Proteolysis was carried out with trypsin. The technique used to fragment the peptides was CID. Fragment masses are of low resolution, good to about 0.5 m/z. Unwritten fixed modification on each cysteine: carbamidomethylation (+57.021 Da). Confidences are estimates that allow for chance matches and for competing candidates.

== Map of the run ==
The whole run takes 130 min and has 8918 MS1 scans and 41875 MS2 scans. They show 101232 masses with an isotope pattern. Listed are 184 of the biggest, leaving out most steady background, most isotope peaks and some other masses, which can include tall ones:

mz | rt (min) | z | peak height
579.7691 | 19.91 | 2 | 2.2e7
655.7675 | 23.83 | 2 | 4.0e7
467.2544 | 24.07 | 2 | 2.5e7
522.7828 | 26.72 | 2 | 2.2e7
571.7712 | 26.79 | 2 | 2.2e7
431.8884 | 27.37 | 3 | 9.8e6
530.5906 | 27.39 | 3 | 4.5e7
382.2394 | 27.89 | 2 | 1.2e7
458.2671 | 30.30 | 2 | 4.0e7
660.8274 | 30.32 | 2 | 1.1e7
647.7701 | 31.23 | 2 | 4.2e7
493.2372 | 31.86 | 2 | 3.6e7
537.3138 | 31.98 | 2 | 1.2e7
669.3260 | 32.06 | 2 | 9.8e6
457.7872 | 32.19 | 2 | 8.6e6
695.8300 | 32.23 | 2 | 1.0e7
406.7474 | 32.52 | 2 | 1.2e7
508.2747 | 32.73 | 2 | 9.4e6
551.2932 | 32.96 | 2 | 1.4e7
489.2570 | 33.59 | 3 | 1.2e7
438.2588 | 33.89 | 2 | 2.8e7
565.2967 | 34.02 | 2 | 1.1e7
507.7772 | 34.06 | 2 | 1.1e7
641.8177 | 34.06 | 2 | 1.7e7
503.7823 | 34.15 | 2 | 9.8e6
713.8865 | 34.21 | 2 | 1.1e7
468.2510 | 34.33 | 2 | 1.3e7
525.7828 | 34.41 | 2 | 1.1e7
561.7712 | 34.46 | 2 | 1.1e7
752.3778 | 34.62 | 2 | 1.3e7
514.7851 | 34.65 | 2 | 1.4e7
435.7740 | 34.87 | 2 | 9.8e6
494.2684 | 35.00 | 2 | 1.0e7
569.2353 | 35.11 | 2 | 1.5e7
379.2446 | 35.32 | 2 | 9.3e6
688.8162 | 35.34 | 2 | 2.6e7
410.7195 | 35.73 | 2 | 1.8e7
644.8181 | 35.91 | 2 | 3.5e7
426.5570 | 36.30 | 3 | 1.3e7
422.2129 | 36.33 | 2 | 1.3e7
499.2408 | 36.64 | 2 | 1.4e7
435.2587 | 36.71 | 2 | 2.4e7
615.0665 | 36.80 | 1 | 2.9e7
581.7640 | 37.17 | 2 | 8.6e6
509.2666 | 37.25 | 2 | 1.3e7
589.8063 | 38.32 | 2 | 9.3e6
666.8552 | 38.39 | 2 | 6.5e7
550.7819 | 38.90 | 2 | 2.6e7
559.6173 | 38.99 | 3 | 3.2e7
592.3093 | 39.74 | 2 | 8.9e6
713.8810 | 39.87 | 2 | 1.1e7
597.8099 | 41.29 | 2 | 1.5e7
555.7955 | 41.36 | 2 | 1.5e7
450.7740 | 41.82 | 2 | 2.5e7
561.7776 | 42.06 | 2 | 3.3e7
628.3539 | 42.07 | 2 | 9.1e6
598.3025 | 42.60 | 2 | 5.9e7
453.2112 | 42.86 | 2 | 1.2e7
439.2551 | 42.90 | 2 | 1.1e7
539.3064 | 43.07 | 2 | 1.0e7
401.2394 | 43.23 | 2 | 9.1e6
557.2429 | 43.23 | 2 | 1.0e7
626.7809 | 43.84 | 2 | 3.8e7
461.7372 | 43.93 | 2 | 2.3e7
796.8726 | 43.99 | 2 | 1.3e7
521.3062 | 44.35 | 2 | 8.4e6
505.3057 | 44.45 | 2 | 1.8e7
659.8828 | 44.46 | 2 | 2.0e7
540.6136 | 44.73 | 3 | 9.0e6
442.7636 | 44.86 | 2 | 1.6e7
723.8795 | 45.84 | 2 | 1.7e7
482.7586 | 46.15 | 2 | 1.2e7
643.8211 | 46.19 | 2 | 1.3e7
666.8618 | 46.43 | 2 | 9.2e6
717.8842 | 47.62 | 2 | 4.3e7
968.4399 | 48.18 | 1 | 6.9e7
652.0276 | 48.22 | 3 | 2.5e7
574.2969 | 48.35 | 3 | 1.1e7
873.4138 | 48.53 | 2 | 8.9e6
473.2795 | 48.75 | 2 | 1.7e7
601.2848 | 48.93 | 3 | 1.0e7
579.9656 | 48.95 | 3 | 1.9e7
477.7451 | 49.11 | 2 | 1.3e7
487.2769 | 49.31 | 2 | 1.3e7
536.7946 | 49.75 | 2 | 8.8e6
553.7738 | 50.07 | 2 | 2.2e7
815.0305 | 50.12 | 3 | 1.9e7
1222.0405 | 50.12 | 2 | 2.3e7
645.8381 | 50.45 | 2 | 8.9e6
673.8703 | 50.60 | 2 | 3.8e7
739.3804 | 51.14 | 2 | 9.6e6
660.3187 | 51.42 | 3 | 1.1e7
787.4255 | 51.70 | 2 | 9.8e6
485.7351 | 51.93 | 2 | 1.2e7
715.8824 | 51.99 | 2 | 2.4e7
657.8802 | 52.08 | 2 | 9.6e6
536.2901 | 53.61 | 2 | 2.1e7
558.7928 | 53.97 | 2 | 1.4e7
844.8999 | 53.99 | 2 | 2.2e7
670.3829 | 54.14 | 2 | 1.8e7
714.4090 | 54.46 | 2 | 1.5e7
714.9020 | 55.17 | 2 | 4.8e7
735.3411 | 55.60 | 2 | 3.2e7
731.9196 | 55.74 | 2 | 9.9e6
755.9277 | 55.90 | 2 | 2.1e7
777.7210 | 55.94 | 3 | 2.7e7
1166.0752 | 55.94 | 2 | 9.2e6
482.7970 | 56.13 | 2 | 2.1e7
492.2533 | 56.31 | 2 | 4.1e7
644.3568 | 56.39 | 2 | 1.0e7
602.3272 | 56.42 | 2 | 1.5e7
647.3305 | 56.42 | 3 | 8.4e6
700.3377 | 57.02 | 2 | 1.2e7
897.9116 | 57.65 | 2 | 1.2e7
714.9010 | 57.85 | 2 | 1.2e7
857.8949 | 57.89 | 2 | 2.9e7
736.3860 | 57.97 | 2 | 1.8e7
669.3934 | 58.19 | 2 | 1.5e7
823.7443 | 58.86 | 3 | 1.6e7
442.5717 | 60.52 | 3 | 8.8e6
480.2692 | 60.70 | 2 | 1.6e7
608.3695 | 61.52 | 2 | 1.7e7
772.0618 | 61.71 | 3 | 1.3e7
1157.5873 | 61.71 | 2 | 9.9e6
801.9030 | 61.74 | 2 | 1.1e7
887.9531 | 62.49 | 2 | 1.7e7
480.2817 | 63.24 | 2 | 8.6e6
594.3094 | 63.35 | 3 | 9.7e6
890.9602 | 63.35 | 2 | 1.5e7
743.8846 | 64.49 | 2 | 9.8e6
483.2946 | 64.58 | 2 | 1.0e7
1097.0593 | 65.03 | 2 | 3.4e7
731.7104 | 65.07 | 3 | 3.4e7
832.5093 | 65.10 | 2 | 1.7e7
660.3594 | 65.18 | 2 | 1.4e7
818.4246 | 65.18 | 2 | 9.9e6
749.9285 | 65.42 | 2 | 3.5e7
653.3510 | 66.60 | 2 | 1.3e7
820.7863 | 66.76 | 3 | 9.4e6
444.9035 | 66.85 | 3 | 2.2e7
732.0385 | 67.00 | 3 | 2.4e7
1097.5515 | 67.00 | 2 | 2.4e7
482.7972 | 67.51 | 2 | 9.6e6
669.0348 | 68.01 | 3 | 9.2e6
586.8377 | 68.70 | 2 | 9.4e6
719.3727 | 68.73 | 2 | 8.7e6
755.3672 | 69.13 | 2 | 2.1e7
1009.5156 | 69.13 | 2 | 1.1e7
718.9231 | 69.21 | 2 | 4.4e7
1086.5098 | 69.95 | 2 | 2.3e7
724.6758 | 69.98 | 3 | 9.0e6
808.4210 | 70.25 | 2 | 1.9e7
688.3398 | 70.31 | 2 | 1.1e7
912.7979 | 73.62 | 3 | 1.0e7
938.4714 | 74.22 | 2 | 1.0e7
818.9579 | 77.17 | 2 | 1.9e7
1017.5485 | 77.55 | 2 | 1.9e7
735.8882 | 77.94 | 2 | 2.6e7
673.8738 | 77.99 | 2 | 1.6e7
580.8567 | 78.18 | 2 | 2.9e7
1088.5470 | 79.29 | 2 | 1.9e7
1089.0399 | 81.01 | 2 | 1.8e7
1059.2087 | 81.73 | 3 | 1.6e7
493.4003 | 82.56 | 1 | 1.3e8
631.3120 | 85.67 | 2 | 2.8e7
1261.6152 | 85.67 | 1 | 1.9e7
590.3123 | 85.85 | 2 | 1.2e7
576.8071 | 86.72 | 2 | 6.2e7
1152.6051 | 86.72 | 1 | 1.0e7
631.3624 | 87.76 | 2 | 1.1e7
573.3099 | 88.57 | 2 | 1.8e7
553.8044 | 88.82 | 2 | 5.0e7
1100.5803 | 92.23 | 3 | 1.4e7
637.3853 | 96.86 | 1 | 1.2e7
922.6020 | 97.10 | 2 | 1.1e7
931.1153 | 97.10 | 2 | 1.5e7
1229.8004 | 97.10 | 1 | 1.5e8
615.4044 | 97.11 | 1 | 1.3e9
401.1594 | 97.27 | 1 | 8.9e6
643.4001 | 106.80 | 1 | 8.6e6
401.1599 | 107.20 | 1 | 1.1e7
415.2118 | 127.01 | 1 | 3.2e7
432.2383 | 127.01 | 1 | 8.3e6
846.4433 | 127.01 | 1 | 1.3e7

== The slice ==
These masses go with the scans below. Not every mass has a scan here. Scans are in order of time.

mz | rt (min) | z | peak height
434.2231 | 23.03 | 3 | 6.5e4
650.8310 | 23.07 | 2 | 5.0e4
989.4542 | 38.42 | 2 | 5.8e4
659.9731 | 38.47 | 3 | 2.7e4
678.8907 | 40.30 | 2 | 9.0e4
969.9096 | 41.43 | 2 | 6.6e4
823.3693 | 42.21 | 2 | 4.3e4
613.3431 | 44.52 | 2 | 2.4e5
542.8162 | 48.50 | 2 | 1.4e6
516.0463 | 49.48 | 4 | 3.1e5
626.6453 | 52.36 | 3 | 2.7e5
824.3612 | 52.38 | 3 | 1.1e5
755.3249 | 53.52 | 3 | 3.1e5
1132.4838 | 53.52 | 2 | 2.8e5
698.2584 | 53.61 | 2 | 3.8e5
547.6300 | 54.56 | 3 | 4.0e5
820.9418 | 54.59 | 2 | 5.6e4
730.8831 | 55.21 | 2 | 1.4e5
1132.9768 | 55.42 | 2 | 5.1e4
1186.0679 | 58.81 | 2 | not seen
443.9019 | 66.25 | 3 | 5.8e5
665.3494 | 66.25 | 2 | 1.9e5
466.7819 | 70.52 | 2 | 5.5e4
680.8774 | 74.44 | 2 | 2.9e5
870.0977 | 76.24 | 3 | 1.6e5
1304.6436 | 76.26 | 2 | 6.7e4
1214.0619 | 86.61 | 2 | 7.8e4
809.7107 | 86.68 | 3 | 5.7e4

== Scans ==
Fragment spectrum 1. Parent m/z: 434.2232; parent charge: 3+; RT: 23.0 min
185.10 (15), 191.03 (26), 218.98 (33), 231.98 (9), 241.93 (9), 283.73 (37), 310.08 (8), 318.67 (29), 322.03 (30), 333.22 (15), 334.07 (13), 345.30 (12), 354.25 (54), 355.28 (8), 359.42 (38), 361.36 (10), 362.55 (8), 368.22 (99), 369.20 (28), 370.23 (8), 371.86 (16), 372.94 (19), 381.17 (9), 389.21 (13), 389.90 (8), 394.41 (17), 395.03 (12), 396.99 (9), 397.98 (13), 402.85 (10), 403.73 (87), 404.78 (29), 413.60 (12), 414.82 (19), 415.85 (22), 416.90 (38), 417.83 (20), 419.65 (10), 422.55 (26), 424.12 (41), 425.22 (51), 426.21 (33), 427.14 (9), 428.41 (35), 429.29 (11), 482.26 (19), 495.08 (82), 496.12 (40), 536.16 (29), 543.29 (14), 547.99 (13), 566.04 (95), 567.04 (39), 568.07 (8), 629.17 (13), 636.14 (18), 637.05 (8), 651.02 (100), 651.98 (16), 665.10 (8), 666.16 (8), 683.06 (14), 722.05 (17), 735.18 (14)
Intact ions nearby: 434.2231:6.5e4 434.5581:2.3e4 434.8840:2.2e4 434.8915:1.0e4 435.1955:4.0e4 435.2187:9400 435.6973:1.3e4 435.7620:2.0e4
Fragment assignments: y5++ (283.73), y2+ (310.08), b5++ (318.67), y6++ (333.22), b6++ (368.22), b7++ (403.73), precursor-H2O+++ (428.41), y4+ (495.08), y9++ (543.29), y5+ (566.04), y5+ isotope (567.04)
Suggested sequence: SKYEQVAGQYK [95%]

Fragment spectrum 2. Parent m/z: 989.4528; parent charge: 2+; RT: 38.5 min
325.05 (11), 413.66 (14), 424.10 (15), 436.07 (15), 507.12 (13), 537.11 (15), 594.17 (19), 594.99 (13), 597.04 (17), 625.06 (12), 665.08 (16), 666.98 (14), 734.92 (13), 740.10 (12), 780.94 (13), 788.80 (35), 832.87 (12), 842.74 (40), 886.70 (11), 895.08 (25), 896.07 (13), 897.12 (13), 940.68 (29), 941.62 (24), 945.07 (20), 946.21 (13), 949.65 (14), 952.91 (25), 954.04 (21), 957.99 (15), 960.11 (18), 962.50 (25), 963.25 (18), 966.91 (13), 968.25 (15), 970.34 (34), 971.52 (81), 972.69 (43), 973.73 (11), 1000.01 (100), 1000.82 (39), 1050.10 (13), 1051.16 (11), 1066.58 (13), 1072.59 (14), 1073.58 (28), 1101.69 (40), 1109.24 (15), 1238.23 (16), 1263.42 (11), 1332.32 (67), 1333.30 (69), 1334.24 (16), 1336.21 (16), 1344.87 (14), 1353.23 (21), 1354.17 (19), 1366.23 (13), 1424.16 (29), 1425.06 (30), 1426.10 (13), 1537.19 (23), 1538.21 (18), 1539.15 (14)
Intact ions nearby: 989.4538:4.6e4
Fragment assignments: b4-NH3+ (325.05), b5-NH3+ (424.10), y4+ (436.07), y5+ (507.12), b6-NH3+ (537.11), y6+ (594.17), a7+ (597.04), b7+ (625.06), y7+ (665.08), b8+ (740.10), y9+ (895.08), y9+ isotope (896.07), y11+ (1109.24), y12+ (1238.23), y13-NH3+ (1336.21), y13+ (1353.23), y13+ isotope (1354.17), b14-H2O+ (1366.23), y14+ (1424.16), y15+ (1537.19), y15+ isotope (1538.21)
Suggested sequence: QAAAVLADEDVDDASASSSR [99%]

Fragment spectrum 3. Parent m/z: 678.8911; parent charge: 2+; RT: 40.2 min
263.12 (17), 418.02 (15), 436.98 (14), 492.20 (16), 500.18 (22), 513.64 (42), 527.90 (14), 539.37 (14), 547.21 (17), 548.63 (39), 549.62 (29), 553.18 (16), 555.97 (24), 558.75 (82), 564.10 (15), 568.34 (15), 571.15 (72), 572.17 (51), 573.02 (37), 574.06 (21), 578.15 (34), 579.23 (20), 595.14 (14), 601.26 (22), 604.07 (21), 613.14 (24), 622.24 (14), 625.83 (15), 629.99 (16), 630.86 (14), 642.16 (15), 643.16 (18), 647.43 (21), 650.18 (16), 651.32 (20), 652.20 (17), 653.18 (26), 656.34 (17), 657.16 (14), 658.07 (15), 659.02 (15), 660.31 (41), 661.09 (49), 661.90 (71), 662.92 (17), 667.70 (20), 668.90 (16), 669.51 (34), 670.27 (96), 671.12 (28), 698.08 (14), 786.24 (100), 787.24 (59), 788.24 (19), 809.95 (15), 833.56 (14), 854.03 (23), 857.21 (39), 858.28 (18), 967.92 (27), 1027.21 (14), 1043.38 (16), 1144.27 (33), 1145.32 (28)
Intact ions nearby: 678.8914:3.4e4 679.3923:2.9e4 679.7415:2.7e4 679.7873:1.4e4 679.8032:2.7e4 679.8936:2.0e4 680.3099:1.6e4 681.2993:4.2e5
Fragment assignments: y4+ (418.02), b5+ or y5-NH3+ (500.18), b6-H2O+ (553.18), b6+ (571.15), y13++ (622.24), b7-H2O+ (650.18), precursor-H2O++ (669.51), y8+ (786.24), y8+ isotope (787.24), y9+ (857.21), y9+ isotope (858.28), y11+ (1043.38), y12+ (1144.27), y12+ isotope (1145.32)
Suggested sequence: IVTDAAPATVGTLK [90%]

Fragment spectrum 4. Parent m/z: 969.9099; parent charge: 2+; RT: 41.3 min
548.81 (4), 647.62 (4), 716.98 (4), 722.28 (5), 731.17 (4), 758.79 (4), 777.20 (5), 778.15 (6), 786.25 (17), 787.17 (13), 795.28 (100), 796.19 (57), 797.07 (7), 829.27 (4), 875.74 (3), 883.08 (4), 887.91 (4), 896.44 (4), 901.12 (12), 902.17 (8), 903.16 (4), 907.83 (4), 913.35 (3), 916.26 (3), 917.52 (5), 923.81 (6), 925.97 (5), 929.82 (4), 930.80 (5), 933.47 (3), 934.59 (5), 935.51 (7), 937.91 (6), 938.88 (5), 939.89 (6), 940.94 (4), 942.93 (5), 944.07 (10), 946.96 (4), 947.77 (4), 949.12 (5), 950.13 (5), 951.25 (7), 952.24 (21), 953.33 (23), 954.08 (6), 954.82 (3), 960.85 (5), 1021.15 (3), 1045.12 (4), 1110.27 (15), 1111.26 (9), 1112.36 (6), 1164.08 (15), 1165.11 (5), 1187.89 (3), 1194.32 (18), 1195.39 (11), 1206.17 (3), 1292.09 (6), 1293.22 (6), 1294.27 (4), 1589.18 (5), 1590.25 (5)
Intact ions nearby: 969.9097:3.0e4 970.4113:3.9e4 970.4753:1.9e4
Fragment assignments: no ion series assigned
Suggested sequence: no reliable match

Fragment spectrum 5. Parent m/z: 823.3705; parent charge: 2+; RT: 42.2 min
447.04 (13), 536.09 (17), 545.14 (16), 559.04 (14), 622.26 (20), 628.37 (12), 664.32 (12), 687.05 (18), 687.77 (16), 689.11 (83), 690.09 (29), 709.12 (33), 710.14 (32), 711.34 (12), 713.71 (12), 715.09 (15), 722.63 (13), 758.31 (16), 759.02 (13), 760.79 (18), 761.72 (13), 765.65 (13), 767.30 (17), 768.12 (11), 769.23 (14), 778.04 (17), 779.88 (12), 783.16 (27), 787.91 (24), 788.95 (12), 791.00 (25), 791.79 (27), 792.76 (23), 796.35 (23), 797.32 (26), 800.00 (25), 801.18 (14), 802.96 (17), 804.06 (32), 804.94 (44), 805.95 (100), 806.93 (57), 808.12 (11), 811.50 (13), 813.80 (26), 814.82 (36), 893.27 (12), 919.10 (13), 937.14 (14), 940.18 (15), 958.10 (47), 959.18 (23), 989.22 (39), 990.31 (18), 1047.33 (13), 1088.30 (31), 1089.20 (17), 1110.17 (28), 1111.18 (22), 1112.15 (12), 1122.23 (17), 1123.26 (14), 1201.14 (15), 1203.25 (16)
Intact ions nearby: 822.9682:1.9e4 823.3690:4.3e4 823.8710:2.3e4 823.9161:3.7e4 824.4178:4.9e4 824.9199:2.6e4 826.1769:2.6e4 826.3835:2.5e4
Fragment assignments: y8++ (447.04), b5+ (536.09), y5+ (622.26), y6+ (709.12), y8+ (893.27), b9-H2O+ (919.10), b9+ (937.14), y10+ (1110.17)
Suggested sequence: DTGYVGCALSSNM(ox)VR [95%]

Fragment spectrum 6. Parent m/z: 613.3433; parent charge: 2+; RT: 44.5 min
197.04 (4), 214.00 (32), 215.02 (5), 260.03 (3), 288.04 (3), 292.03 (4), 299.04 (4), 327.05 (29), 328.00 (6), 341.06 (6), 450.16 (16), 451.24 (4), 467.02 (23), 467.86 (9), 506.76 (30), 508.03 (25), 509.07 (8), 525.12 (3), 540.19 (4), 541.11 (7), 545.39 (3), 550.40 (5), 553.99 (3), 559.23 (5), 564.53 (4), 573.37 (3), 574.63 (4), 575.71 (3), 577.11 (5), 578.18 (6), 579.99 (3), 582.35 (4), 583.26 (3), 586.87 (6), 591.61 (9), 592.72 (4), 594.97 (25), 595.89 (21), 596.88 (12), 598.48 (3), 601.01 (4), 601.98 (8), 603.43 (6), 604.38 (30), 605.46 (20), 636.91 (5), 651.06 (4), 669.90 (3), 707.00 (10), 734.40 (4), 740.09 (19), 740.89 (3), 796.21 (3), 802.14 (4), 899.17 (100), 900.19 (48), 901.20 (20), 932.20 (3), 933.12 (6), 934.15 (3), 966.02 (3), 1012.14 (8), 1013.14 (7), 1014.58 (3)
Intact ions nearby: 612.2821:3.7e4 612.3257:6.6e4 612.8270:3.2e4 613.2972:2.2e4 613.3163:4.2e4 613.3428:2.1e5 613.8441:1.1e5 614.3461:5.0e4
Fragment assignments: b2-NH3+ (197.04), b2+ (214.00), y2+ (260.03), a3+ (299.04), b3+ (327.05), y8++ (450.16), y9++ (506.76), y5-H2O+ (541.11), y5+ (559.23), precursor-H2O++ (604.38), b7+ (796.21), y7+ (802.14), y8+ (899.17), y8+ isotope (900.19), y9+ (1012.14), y9+ isotope (1013.14)
Suggested sequence: VNIPQDEGLIK [99%]

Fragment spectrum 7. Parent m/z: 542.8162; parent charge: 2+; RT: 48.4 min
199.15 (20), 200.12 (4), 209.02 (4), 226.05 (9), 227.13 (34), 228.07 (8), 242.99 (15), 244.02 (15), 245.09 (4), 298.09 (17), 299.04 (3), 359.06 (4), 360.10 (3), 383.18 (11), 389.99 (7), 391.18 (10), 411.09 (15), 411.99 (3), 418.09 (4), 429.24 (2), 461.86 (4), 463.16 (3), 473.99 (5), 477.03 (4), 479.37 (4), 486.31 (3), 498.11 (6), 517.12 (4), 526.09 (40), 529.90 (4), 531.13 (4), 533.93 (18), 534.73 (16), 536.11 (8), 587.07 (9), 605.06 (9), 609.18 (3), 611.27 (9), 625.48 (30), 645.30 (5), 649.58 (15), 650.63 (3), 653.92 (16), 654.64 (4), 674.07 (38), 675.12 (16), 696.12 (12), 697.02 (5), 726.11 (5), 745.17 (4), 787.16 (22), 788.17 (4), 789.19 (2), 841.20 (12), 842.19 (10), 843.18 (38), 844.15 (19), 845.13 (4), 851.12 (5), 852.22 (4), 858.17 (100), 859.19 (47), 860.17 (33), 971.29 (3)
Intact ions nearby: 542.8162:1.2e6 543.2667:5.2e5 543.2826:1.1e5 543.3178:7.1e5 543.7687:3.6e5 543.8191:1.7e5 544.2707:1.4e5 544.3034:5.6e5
Fragment assignments: a2+ (199.15), b2-H2O+ (209.02), y2-H2O+ (226.05), b2+ (227.13), b3+ (298.09), y3+ (359.06), a4+ (383.18), b4+ (411.09), b4+ isotope (411.99), y4+ (473.99), b5+ (498.11), precursor-H2O++ (533.93), y5+ (587.07), b6+ (611.27), y6+ (674.07), y6+ isotope (675.12), b7+ (726.11), y7+ (787.16), y7+ isotope (788.17), b8+ (841.20), y8+ (858.17), y8+ isotope (859.19), y9+ (971.29)
Suggested sequence: IIAISLDDPK [99%]

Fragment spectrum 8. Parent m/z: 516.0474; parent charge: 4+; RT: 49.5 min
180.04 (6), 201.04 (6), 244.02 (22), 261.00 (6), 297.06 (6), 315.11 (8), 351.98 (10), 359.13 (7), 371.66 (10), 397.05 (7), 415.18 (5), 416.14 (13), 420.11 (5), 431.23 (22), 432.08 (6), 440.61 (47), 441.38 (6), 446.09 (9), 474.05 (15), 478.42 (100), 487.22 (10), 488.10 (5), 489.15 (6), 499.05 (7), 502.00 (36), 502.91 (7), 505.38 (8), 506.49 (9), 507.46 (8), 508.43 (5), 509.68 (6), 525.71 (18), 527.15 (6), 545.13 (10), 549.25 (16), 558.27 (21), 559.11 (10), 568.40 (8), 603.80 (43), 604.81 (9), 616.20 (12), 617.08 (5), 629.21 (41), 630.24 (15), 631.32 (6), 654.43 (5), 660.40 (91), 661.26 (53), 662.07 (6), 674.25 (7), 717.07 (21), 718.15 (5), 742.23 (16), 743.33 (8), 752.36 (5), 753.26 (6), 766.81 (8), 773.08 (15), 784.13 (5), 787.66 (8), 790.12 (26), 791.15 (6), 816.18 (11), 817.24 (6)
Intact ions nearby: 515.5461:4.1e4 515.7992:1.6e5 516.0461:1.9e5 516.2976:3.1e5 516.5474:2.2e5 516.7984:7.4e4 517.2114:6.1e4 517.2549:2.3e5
Fragment assignments: y3++ (180.04), y5++ (244.02), a3+ (297.06), y7++ (315.11), y3+ (359.13), y8++ (371.66), y4+ (416.14), b12+++ (440.61), b13+++ (478.42), y5+ (487.22), b14+++ (502.00), b15+++ (525.71), b16+++ (549.25), y6+ (558.27), y6+ isotope (559.11), b11++ (603.80), y7+ (629.21), y7+ isotope (630.24), b12++ (660.40), b13++ (717.07), y8+ (742.23), b14++ (752.36), y15++ (790.12)
Suggested sequence: KPVASICHGQQILAAAGVLK [90%]

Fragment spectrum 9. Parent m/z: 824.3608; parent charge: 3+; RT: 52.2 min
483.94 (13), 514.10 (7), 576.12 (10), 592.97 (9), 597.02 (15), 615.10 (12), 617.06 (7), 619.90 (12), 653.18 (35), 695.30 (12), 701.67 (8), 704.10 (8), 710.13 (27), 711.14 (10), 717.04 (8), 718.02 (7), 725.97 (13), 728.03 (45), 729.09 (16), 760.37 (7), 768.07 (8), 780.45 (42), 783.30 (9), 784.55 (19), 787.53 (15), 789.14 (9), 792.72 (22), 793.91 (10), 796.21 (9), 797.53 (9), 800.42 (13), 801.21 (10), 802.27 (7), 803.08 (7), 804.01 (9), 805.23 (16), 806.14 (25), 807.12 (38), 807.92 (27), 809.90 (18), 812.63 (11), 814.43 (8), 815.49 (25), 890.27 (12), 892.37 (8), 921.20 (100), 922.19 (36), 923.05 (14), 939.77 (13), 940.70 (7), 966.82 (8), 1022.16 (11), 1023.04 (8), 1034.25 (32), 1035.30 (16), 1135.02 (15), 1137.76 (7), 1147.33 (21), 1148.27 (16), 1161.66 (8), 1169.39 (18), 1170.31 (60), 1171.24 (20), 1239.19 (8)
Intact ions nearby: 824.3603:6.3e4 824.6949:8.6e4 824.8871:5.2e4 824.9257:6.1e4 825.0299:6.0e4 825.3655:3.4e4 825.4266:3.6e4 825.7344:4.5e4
Fragment assignments: no ion series assigned
Suggested sequence: unknown

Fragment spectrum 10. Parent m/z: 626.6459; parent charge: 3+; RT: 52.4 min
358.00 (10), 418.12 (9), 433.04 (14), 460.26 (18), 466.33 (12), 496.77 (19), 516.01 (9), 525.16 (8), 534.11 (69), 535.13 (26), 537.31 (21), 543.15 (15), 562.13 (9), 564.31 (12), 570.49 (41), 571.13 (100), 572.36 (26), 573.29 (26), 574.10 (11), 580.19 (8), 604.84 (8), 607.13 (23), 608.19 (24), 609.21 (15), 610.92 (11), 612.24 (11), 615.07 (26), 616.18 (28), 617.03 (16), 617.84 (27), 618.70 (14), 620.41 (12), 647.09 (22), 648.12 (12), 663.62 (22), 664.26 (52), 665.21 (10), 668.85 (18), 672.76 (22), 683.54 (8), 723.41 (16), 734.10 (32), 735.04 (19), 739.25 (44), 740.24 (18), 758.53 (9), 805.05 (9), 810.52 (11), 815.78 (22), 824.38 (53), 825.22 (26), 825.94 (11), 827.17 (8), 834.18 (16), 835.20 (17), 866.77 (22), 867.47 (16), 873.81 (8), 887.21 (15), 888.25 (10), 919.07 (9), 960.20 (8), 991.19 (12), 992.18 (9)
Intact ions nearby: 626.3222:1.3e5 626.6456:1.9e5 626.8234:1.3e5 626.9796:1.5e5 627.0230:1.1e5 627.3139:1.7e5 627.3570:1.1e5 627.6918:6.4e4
Fragment assignments: y4+ (433.04), y9++ (460.26), y5+ (534.11), y5+ isotope (535.13), b9++ (537.31), b11++ (616.18), y6+ (647.09), y6+ isotope (648.12), b12++ (672.76), b13++ (723.41), y7+ (734.10), y7+ isotope (735.04), y15++ (824.38), y16++ (873.81)
Suggested sequence: MVYAHFPINASITN(deam)GNK [80%] or MVYAHFPINASITNGN(deam)K [15%]
The site of the modification is ambiguous.

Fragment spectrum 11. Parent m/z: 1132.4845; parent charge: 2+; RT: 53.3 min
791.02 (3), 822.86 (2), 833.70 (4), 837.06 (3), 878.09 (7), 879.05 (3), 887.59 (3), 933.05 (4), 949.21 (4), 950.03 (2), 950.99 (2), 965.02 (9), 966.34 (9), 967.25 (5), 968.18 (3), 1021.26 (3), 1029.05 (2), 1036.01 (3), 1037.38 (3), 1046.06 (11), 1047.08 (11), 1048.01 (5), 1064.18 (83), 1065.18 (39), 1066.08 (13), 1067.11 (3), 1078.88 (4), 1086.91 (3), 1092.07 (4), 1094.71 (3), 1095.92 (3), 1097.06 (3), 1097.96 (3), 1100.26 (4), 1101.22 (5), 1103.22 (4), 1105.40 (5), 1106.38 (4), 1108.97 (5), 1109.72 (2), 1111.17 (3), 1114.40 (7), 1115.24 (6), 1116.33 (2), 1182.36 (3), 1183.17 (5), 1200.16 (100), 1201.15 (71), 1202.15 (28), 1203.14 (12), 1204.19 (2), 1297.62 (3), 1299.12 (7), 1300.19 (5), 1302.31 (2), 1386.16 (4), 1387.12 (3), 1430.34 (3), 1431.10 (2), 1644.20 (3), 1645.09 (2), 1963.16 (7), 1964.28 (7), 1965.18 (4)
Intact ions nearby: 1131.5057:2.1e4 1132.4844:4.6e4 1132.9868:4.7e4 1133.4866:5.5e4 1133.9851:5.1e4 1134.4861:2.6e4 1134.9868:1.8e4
Fragment assignments: y7+ (791.02), b7+ (837.06), y8+ (878.09), y8+ isotope (879.05), y9+ (949.21), y9+ isotope (950.03), b8+ (965.02), y10-NH3+ (1029.05), a9+ (1036.01), y10+ or b9-H2O+ (1046.06), b9+ (1064.18), b9+ isotope (1065.18), y11+ (1103.22), y12-H2O+ (1182.36), y12-NH3+ (1183.17), y12+ (1200.16), y12+ isotope (1201.15), b13+ (1386.16), b13+ isotope (1387.12)
Suggested sequence: DFDIEGCQVPGPASCNSEPGK [99%]

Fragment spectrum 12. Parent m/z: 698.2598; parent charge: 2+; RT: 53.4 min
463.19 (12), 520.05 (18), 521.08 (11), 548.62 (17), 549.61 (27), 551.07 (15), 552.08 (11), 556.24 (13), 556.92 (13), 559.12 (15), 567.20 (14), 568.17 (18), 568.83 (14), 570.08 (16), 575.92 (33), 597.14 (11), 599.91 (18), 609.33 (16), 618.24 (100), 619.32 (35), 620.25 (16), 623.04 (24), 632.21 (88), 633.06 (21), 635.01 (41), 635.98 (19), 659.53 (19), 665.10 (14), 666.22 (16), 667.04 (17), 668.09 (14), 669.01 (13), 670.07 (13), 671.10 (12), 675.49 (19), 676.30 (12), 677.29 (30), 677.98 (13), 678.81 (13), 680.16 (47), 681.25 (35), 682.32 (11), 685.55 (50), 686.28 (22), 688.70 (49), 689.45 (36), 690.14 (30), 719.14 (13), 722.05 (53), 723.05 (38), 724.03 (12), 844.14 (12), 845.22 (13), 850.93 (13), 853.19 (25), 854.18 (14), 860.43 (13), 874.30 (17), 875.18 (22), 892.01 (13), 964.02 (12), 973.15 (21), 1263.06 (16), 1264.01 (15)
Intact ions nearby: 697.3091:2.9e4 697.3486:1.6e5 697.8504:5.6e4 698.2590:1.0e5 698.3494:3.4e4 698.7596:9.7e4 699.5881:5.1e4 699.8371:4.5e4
Fragment assignments: b8++ (575.92), y9++ (618.24), b9++ (632.21), b5+ (667.04), precursor-NH3++ (690.14), y6+ (844.14)
Suggested sequence: CDFEDCHWLN [99%]

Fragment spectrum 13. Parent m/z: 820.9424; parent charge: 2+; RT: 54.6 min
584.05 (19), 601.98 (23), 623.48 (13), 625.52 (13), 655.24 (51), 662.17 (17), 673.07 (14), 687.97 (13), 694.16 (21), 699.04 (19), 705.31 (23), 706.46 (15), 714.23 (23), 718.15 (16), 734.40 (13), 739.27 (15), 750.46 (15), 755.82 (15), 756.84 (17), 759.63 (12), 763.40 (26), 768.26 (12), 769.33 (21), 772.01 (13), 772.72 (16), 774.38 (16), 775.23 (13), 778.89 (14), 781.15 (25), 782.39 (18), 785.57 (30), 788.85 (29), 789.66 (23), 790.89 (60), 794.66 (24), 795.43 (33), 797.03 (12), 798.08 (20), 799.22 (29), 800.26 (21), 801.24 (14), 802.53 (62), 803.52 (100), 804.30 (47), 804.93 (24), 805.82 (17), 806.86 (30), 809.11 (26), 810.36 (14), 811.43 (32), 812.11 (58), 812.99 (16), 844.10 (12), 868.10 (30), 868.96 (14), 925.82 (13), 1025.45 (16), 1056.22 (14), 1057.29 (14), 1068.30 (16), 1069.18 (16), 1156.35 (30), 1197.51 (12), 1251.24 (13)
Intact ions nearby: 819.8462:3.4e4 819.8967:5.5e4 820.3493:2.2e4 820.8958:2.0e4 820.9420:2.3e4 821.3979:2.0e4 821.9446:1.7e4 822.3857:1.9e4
Fragment assignments: y12++ (655.24), y6+ (694.16), y7+ (781.15), y14++ (785.57), precursor-H2O++ (812.11), y8+ (868.10), y8+ isotope (868.96), y10+ (1068.30)
Suggested sequence: AFLLQSLSSPVHDAR [90%]

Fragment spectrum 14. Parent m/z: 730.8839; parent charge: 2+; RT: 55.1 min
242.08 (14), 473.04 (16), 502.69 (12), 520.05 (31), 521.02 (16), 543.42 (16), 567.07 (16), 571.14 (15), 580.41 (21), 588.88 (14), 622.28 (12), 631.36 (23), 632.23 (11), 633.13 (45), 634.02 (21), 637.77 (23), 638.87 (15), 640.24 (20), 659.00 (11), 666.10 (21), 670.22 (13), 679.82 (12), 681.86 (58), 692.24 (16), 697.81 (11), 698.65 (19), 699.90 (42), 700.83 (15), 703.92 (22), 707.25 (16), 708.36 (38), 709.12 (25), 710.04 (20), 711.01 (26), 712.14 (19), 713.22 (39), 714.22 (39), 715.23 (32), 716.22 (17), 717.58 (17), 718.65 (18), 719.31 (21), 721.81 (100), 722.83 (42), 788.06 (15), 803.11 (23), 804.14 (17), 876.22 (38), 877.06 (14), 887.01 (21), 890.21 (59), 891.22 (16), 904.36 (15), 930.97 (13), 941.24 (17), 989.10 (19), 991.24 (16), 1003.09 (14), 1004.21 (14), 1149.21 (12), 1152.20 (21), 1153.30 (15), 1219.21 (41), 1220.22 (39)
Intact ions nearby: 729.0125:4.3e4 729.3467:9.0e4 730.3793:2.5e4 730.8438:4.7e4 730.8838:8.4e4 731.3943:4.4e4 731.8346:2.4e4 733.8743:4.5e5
Fragment assignments: b2+ (242.08), y4+ (520.05), b5+ (571.14), y5+ (633.13), y5+ isotope (634.02), precursor-H2O++ (721.81), y7+ (803.11), y8+ (890.21), y8+ isotope (891.22), b9+ (941.24), y11+ (1219.21), y11+ isotope (1220.22)
Suggested sequence: LQSEISAVLEESR [99%]

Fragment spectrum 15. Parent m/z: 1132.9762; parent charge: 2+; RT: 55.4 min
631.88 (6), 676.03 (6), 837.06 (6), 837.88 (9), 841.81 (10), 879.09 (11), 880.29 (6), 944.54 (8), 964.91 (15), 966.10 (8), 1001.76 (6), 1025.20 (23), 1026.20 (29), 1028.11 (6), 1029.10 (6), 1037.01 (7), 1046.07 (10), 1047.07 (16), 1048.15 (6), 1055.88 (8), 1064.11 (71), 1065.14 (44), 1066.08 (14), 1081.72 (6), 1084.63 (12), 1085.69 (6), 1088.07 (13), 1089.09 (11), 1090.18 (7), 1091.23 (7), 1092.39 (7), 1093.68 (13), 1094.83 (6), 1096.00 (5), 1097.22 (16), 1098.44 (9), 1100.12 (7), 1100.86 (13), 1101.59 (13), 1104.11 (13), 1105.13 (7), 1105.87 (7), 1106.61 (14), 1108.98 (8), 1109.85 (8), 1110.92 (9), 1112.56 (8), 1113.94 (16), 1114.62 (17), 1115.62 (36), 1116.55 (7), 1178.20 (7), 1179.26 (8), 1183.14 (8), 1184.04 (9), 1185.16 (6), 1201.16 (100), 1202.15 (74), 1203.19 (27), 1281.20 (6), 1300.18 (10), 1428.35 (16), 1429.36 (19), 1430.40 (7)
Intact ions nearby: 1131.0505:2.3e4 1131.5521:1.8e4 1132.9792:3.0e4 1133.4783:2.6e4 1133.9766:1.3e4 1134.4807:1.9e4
Compared with scan 11, the neutral mass is about 0.98 Da heavier. Recurring here: that scan's b7+, b8+ and b9+.
Fragment assignments: y6+ (631.88), b7+ (837.06), y8+ (879.09), b8+ (964.91), b8+ isotope (966.10), y19++ (1001.76), y10-H2O+ (1029.10), b9-H2O+ (1046.07), b9-NH3+ or y10+ (1047.07), b9+ (1064.11), b9+ isotope (1065.14), y11+ (1104.11), y11+ isotope (1105.13), y12-H2O+ (1183.14), y12+ (1201.16), y12+ isotope (1202.15), y13+ (1300.18), y14+ (1428.35)
Suggested sequence: DFDIEGCQVPGPASCN(deam)SEPGK [70%]

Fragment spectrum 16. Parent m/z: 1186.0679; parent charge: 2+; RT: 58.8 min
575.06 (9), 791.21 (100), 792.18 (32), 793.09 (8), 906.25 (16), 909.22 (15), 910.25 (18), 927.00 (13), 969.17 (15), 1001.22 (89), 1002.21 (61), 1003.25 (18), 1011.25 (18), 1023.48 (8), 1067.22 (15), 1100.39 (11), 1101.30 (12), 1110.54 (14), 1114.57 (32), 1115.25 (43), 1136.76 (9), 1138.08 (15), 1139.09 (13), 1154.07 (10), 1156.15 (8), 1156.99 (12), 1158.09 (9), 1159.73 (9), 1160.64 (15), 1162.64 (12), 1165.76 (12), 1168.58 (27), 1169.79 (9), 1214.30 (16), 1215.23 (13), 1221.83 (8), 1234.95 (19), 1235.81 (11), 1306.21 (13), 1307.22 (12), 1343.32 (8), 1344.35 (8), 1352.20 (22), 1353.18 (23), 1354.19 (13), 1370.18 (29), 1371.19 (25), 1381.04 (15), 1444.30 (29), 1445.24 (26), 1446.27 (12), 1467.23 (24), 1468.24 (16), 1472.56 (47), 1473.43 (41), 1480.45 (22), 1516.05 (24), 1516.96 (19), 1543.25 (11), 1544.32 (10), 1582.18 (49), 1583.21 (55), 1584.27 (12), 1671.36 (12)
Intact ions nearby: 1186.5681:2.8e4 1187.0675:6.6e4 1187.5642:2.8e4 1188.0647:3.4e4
Fragment assignments: y5+ (575.06), b9+ (927.00), y9+ (1001.22), y9+ isotope (1002.21), y10+ (1100.39), y11+ (1214.30), y11+ isotope (1215.23), y12+ (1343.32), y12+ isotope (1344.35), b13-H2O+ (1352.20), b13-NH3+ (1353.18), b13-NH3+ isotope (1354.19), b13+ (1370.18), b13+ isotope (1371.19), y13+ (1444.30), y13+ isotope (1445.24), b14+ (1467.23), b14+ isotope (1468.24), y15+ (1671.36)
Suggested sequence: ENANEAAQVTENVPESIVEEAK [90%]

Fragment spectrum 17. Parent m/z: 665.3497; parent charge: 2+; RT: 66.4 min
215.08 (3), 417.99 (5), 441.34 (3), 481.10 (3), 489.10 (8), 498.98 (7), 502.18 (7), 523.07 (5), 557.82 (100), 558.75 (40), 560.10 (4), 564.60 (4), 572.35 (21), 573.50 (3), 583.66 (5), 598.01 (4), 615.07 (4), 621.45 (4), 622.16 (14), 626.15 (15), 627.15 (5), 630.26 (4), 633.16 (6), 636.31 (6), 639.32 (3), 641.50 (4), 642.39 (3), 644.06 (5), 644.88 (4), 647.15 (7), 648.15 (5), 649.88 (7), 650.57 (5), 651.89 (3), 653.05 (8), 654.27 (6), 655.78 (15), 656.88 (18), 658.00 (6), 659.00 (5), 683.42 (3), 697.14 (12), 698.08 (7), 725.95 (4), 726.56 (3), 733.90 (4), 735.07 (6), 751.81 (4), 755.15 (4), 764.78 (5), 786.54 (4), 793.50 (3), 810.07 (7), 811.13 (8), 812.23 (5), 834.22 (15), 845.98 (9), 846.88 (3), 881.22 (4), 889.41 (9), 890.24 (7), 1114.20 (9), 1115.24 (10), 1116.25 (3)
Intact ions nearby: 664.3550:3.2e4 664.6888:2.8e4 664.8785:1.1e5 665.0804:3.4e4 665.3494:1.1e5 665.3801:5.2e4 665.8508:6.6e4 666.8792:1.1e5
Fragment assignments: y4+ (417.99), y5+ (489.10), b5-H2O+ (502.18), y11++ (572.35), b6-H2O+ (615.07), y12++ (622.16), y6+ (626.15), y6+ isotope (627.15), b6+ (633.16), y7+ (697.14), y7+ isotope (698.08), y9+ (881.22)
Suggested sequence: SVFDALAHAVSGR [99%]

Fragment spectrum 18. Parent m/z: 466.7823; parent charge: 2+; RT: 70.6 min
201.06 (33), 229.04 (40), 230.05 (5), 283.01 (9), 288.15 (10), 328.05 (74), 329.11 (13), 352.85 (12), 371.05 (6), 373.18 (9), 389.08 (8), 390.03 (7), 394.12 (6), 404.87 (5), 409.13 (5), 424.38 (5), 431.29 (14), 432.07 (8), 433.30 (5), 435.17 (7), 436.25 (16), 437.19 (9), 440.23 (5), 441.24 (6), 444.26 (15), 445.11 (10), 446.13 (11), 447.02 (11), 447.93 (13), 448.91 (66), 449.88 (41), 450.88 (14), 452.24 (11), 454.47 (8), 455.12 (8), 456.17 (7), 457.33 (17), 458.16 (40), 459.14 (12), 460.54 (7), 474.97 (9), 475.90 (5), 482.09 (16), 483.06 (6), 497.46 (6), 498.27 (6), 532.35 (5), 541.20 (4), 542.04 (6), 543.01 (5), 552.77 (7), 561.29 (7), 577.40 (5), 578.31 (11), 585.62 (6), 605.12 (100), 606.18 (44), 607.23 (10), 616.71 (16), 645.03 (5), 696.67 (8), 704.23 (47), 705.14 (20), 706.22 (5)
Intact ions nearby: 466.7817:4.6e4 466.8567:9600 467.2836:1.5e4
Fragment assignments: a2+ (201.06), b2+ (229.04), y2+ (288.15), b3+ (328.05), y6++ (352.85), y7++ (409.13), y4-NH3+ (441.24), y4+ (458.16), y4+ isotope (459.14), y5+ (605.12), y5+ isotope (606.18), y6+ (704.23), y6+ isotope (705.14)
Suggested sequence: DLVFGLIR [99%]

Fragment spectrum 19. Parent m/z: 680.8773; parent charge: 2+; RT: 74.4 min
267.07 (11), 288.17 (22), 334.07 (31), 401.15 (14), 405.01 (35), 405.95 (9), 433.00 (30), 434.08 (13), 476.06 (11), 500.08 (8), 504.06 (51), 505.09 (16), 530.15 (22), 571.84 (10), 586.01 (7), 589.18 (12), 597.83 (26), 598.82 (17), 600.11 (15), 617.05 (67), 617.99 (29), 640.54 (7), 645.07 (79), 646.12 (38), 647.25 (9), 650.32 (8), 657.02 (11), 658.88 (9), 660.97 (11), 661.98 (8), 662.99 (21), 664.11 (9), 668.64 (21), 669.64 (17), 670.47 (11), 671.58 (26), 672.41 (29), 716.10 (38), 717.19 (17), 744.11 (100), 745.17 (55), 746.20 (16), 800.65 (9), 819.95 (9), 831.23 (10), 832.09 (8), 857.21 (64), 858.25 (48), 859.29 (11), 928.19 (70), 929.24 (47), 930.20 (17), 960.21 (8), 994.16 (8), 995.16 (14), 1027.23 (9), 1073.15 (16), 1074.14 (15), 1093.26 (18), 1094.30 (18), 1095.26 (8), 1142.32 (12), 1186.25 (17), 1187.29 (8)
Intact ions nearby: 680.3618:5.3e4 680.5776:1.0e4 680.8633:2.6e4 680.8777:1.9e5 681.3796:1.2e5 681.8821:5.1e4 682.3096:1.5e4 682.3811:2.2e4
Fragment assignments: y2+ (288.17), b3+ (334.07), y3+ (401.15), a4+ (405.01), b4+ (433.00), a5+ (476.06), b5+ (504.06), b5+ isotope (505.09), y4+ (530.15), y10++ (571.84), b6+ (617.05), b6+ isotope (617.99), y5+ (645.07), y5+ isotope (646.12), precursor-H2O++ (671.58), b7+ (716.10), b7+ isotope (717.19), y6+ (744.11), y6+ isotope (745.17), b8+ (831.23), y7+ (857.21), y8+ (928.19), y8+ isotope (929.24), b9+ (960.21), y9+ (1027.23), b10+ (1073.15), y10+ (1142.32), b11+ (1186.25), b11+ isotope (1187.29)
Suggested sequence: FADVAIVDEIIR [99%]

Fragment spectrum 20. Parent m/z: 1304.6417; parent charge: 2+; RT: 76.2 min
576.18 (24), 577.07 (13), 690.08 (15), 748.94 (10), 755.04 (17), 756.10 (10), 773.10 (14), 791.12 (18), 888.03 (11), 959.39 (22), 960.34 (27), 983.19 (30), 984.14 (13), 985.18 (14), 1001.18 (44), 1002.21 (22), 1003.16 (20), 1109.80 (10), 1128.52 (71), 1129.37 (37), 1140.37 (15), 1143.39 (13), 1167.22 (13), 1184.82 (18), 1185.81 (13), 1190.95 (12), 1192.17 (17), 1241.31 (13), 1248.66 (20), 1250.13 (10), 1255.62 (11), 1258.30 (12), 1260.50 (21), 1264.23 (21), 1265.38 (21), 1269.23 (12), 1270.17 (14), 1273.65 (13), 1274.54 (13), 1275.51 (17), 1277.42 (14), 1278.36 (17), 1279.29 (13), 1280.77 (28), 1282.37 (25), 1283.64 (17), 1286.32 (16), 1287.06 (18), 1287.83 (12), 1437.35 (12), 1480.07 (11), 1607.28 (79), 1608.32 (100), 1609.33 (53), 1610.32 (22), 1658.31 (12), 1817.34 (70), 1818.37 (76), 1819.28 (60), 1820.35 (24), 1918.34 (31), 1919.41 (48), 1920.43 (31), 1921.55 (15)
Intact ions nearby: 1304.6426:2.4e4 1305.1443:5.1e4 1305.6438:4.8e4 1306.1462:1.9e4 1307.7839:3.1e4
Fragment assignments: y5+ (576.18), b7+ (791.12), b9+ (1001.18), b9+ isotope (1002.21), y19++ (1109.80), y20++ (1167.22), y11+ (1280.77)
Suggested sequence: STSDWITPIPDDYNSQLVSLTQK [99%]

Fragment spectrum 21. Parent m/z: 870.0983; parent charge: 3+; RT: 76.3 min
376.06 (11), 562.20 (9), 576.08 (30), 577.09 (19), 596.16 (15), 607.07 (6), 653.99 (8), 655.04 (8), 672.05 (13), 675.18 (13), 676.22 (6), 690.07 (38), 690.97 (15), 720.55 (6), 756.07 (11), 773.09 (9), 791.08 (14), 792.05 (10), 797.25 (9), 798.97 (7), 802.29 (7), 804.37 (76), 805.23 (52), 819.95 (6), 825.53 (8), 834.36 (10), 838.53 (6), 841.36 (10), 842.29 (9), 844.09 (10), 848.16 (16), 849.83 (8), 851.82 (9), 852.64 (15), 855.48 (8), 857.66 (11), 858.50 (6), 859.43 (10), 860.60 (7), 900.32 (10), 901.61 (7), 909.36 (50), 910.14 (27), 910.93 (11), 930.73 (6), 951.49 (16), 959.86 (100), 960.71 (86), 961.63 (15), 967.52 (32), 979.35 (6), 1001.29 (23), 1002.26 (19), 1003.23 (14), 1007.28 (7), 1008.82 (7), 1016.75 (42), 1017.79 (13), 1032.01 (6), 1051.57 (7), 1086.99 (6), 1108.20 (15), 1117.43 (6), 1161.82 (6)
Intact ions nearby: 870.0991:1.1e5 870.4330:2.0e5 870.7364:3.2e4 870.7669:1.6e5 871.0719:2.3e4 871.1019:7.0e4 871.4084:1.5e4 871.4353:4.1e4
Same neutral mass as scan 20, at another charge and at about the same time. The peaks in common include scan 20's b7+, b9+ and y5+.
Fragment assignments: y3+ (376.06), y5+ (576.08), b11++ (607.07), b6-H2O+ (672.05), y6+ (675.18), y6+ isotope (676.22), b6+ (690.07), b6+ isotope (690.97), y13++ (756.07), b7-H2O+ (773.09), b7+ (791.08), y14++ (804.37), y16++ (909.36), y17++ (959.86), b17++ (967.52), b9+ (1001.29), b9+ isotope (1002.26), b18++ or y18++ (1016.75), y10+ (1117.43)
Suggested sequence: STSDWITPIPDDYNSQLVSLTQK [99%]

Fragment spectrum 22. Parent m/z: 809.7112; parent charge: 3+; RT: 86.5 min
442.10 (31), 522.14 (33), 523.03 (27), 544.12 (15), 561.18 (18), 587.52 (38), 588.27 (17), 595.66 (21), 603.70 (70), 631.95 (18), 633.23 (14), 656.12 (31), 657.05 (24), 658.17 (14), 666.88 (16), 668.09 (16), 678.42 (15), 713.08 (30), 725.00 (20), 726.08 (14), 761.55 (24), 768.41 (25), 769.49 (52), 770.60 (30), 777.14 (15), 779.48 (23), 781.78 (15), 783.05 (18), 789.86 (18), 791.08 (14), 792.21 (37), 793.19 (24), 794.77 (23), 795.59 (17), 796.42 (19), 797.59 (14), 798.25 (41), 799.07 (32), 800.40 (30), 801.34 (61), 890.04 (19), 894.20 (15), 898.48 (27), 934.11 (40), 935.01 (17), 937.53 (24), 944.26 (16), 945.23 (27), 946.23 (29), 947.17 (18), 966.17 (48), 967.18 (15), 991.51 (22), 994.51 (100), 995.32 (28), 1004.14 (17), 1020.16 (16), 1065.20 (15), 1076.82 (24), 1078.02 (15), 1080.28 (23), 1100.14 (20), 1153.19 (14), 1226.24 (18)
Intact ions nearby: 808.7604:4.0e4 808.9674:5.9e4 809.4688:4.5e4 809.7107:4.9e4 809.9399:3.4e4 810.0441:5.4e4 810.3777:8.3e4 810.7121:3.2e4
Fragment assignments: b6-H2O+ or y5-NH3+ (544.12), y5+ (561.18), b14++ (713.08), y7+ (761.55), b15++ (769.49), y14++ (798.25), b17++ (898.48), b18++ (934.11), b19++ (991.51), b20++ (1020.16), b21++ (1076.82)
Suggested sequence: NMGTASGVNVFAQM(ox)IEEADGLEK [55%] or NM(ox)GTASGVNVFAQMIEEADGLEK [30%]
The site of the modification is ambiguous.

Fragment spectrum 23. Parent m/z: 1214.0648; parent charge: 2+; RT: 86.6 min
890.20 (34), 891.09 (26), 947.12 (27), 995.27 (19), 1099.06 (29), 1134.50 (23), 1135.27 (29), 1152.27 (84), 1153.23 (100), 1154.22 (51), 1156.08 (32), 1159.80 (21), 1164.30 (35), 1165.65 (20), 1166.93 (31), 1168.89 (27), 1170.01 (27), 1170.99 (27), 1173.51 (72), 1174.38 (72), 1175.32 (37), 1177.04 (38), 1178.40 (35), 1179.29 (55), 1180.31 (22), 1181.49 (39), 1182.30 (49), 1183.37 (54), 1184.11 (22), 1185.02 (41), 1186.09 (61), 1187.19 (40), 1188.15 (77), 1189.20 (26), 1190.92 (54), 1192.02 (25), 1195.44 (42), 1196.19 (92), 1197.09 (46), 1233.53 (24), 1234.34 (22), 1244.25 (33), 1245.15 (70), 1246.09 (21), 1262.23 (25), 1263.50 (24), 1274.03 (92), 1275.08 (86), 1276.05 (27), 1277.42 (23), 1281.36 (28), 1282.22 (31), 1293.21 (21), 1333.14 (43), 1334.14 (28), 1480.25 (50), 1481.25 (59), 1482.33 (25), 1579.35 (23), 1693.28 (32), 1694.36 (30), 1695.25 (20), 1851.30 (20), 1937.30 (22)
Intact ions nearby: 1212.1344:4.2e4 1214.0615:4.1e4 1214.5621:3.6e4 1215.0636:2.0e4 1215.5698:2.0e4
Fragment assignments: y8+ (890.20), y10+ (1134.50), b12+ (1165.65)
Suggested sequence: NM(ox)GTASGVNVFAQMIEEADGLEK [90%]

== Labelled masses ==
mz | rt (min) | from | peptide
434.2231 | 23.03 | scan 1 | SKYEQVAGQYK
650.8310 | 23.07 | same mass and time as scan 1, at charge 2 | SKYEQVAGQYK
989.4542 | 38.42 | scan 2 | QAAAVLADEDVDDASASSSR
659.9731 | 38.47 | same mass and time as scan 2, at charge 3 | QAAAVLADEDVDDASASSSR
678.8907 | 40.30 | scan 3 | IVTDAAPATVGTLK
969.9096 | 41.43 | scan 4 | unassigned
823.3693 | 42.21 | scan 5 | DTGYVGCALSSNM(ox)VR
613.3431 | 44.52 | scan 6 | VNIPQDEGLIK
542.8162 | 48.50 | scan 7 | IIAISLDDPK
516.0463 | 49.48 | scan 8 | KPVASICHGQQILAAAGVLK
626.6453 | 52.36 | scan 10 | MVYAHFPINASITN(deam)GNK (site uncertain)
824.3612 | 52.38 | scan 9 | unassigned
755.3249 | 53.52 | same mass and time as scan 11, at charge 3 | DFDIEGCQVPGPASCNSEPGK
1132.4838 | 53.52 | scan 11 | DFDIEGCQVPGPASCNSEPGK
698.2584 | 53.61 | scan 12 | CDFEDCHWLN
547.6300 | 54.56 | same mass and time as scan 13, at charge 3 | AFLLQSLSSPVHDAR
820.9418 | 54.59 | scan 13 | AFLLQSLSSPVHDAR
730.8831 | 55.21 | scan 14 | LQSEISAVLEESR
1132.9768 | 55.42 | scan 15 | DFDIEGCQVPGPASCN(deam)SEPGK (uncertain)
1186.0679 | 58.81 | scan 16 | ENANEAAQVTENVPESIVEEAK
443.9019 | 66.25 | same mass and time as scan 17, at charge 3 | SVFDALAHAVSGR
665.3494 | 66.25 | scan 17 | SVFDALAHAVSGR
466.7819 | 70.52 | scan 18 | DLVFGLIR
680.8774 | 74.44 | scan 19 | FADVAIVDEIIR
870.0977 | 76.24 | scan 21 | STSDWITPIPDDYNSQLVSLTQK
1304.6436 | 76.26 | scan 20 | STSDWITPIPDDYNSQLVSLTQK
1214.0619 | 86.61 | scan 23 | NM(ox)GTASGVNVFAQMIEEADGLEK
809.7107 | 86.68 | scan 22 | NMGTASGVNVFAQM(ox)IEEADGLEK (site uncertain)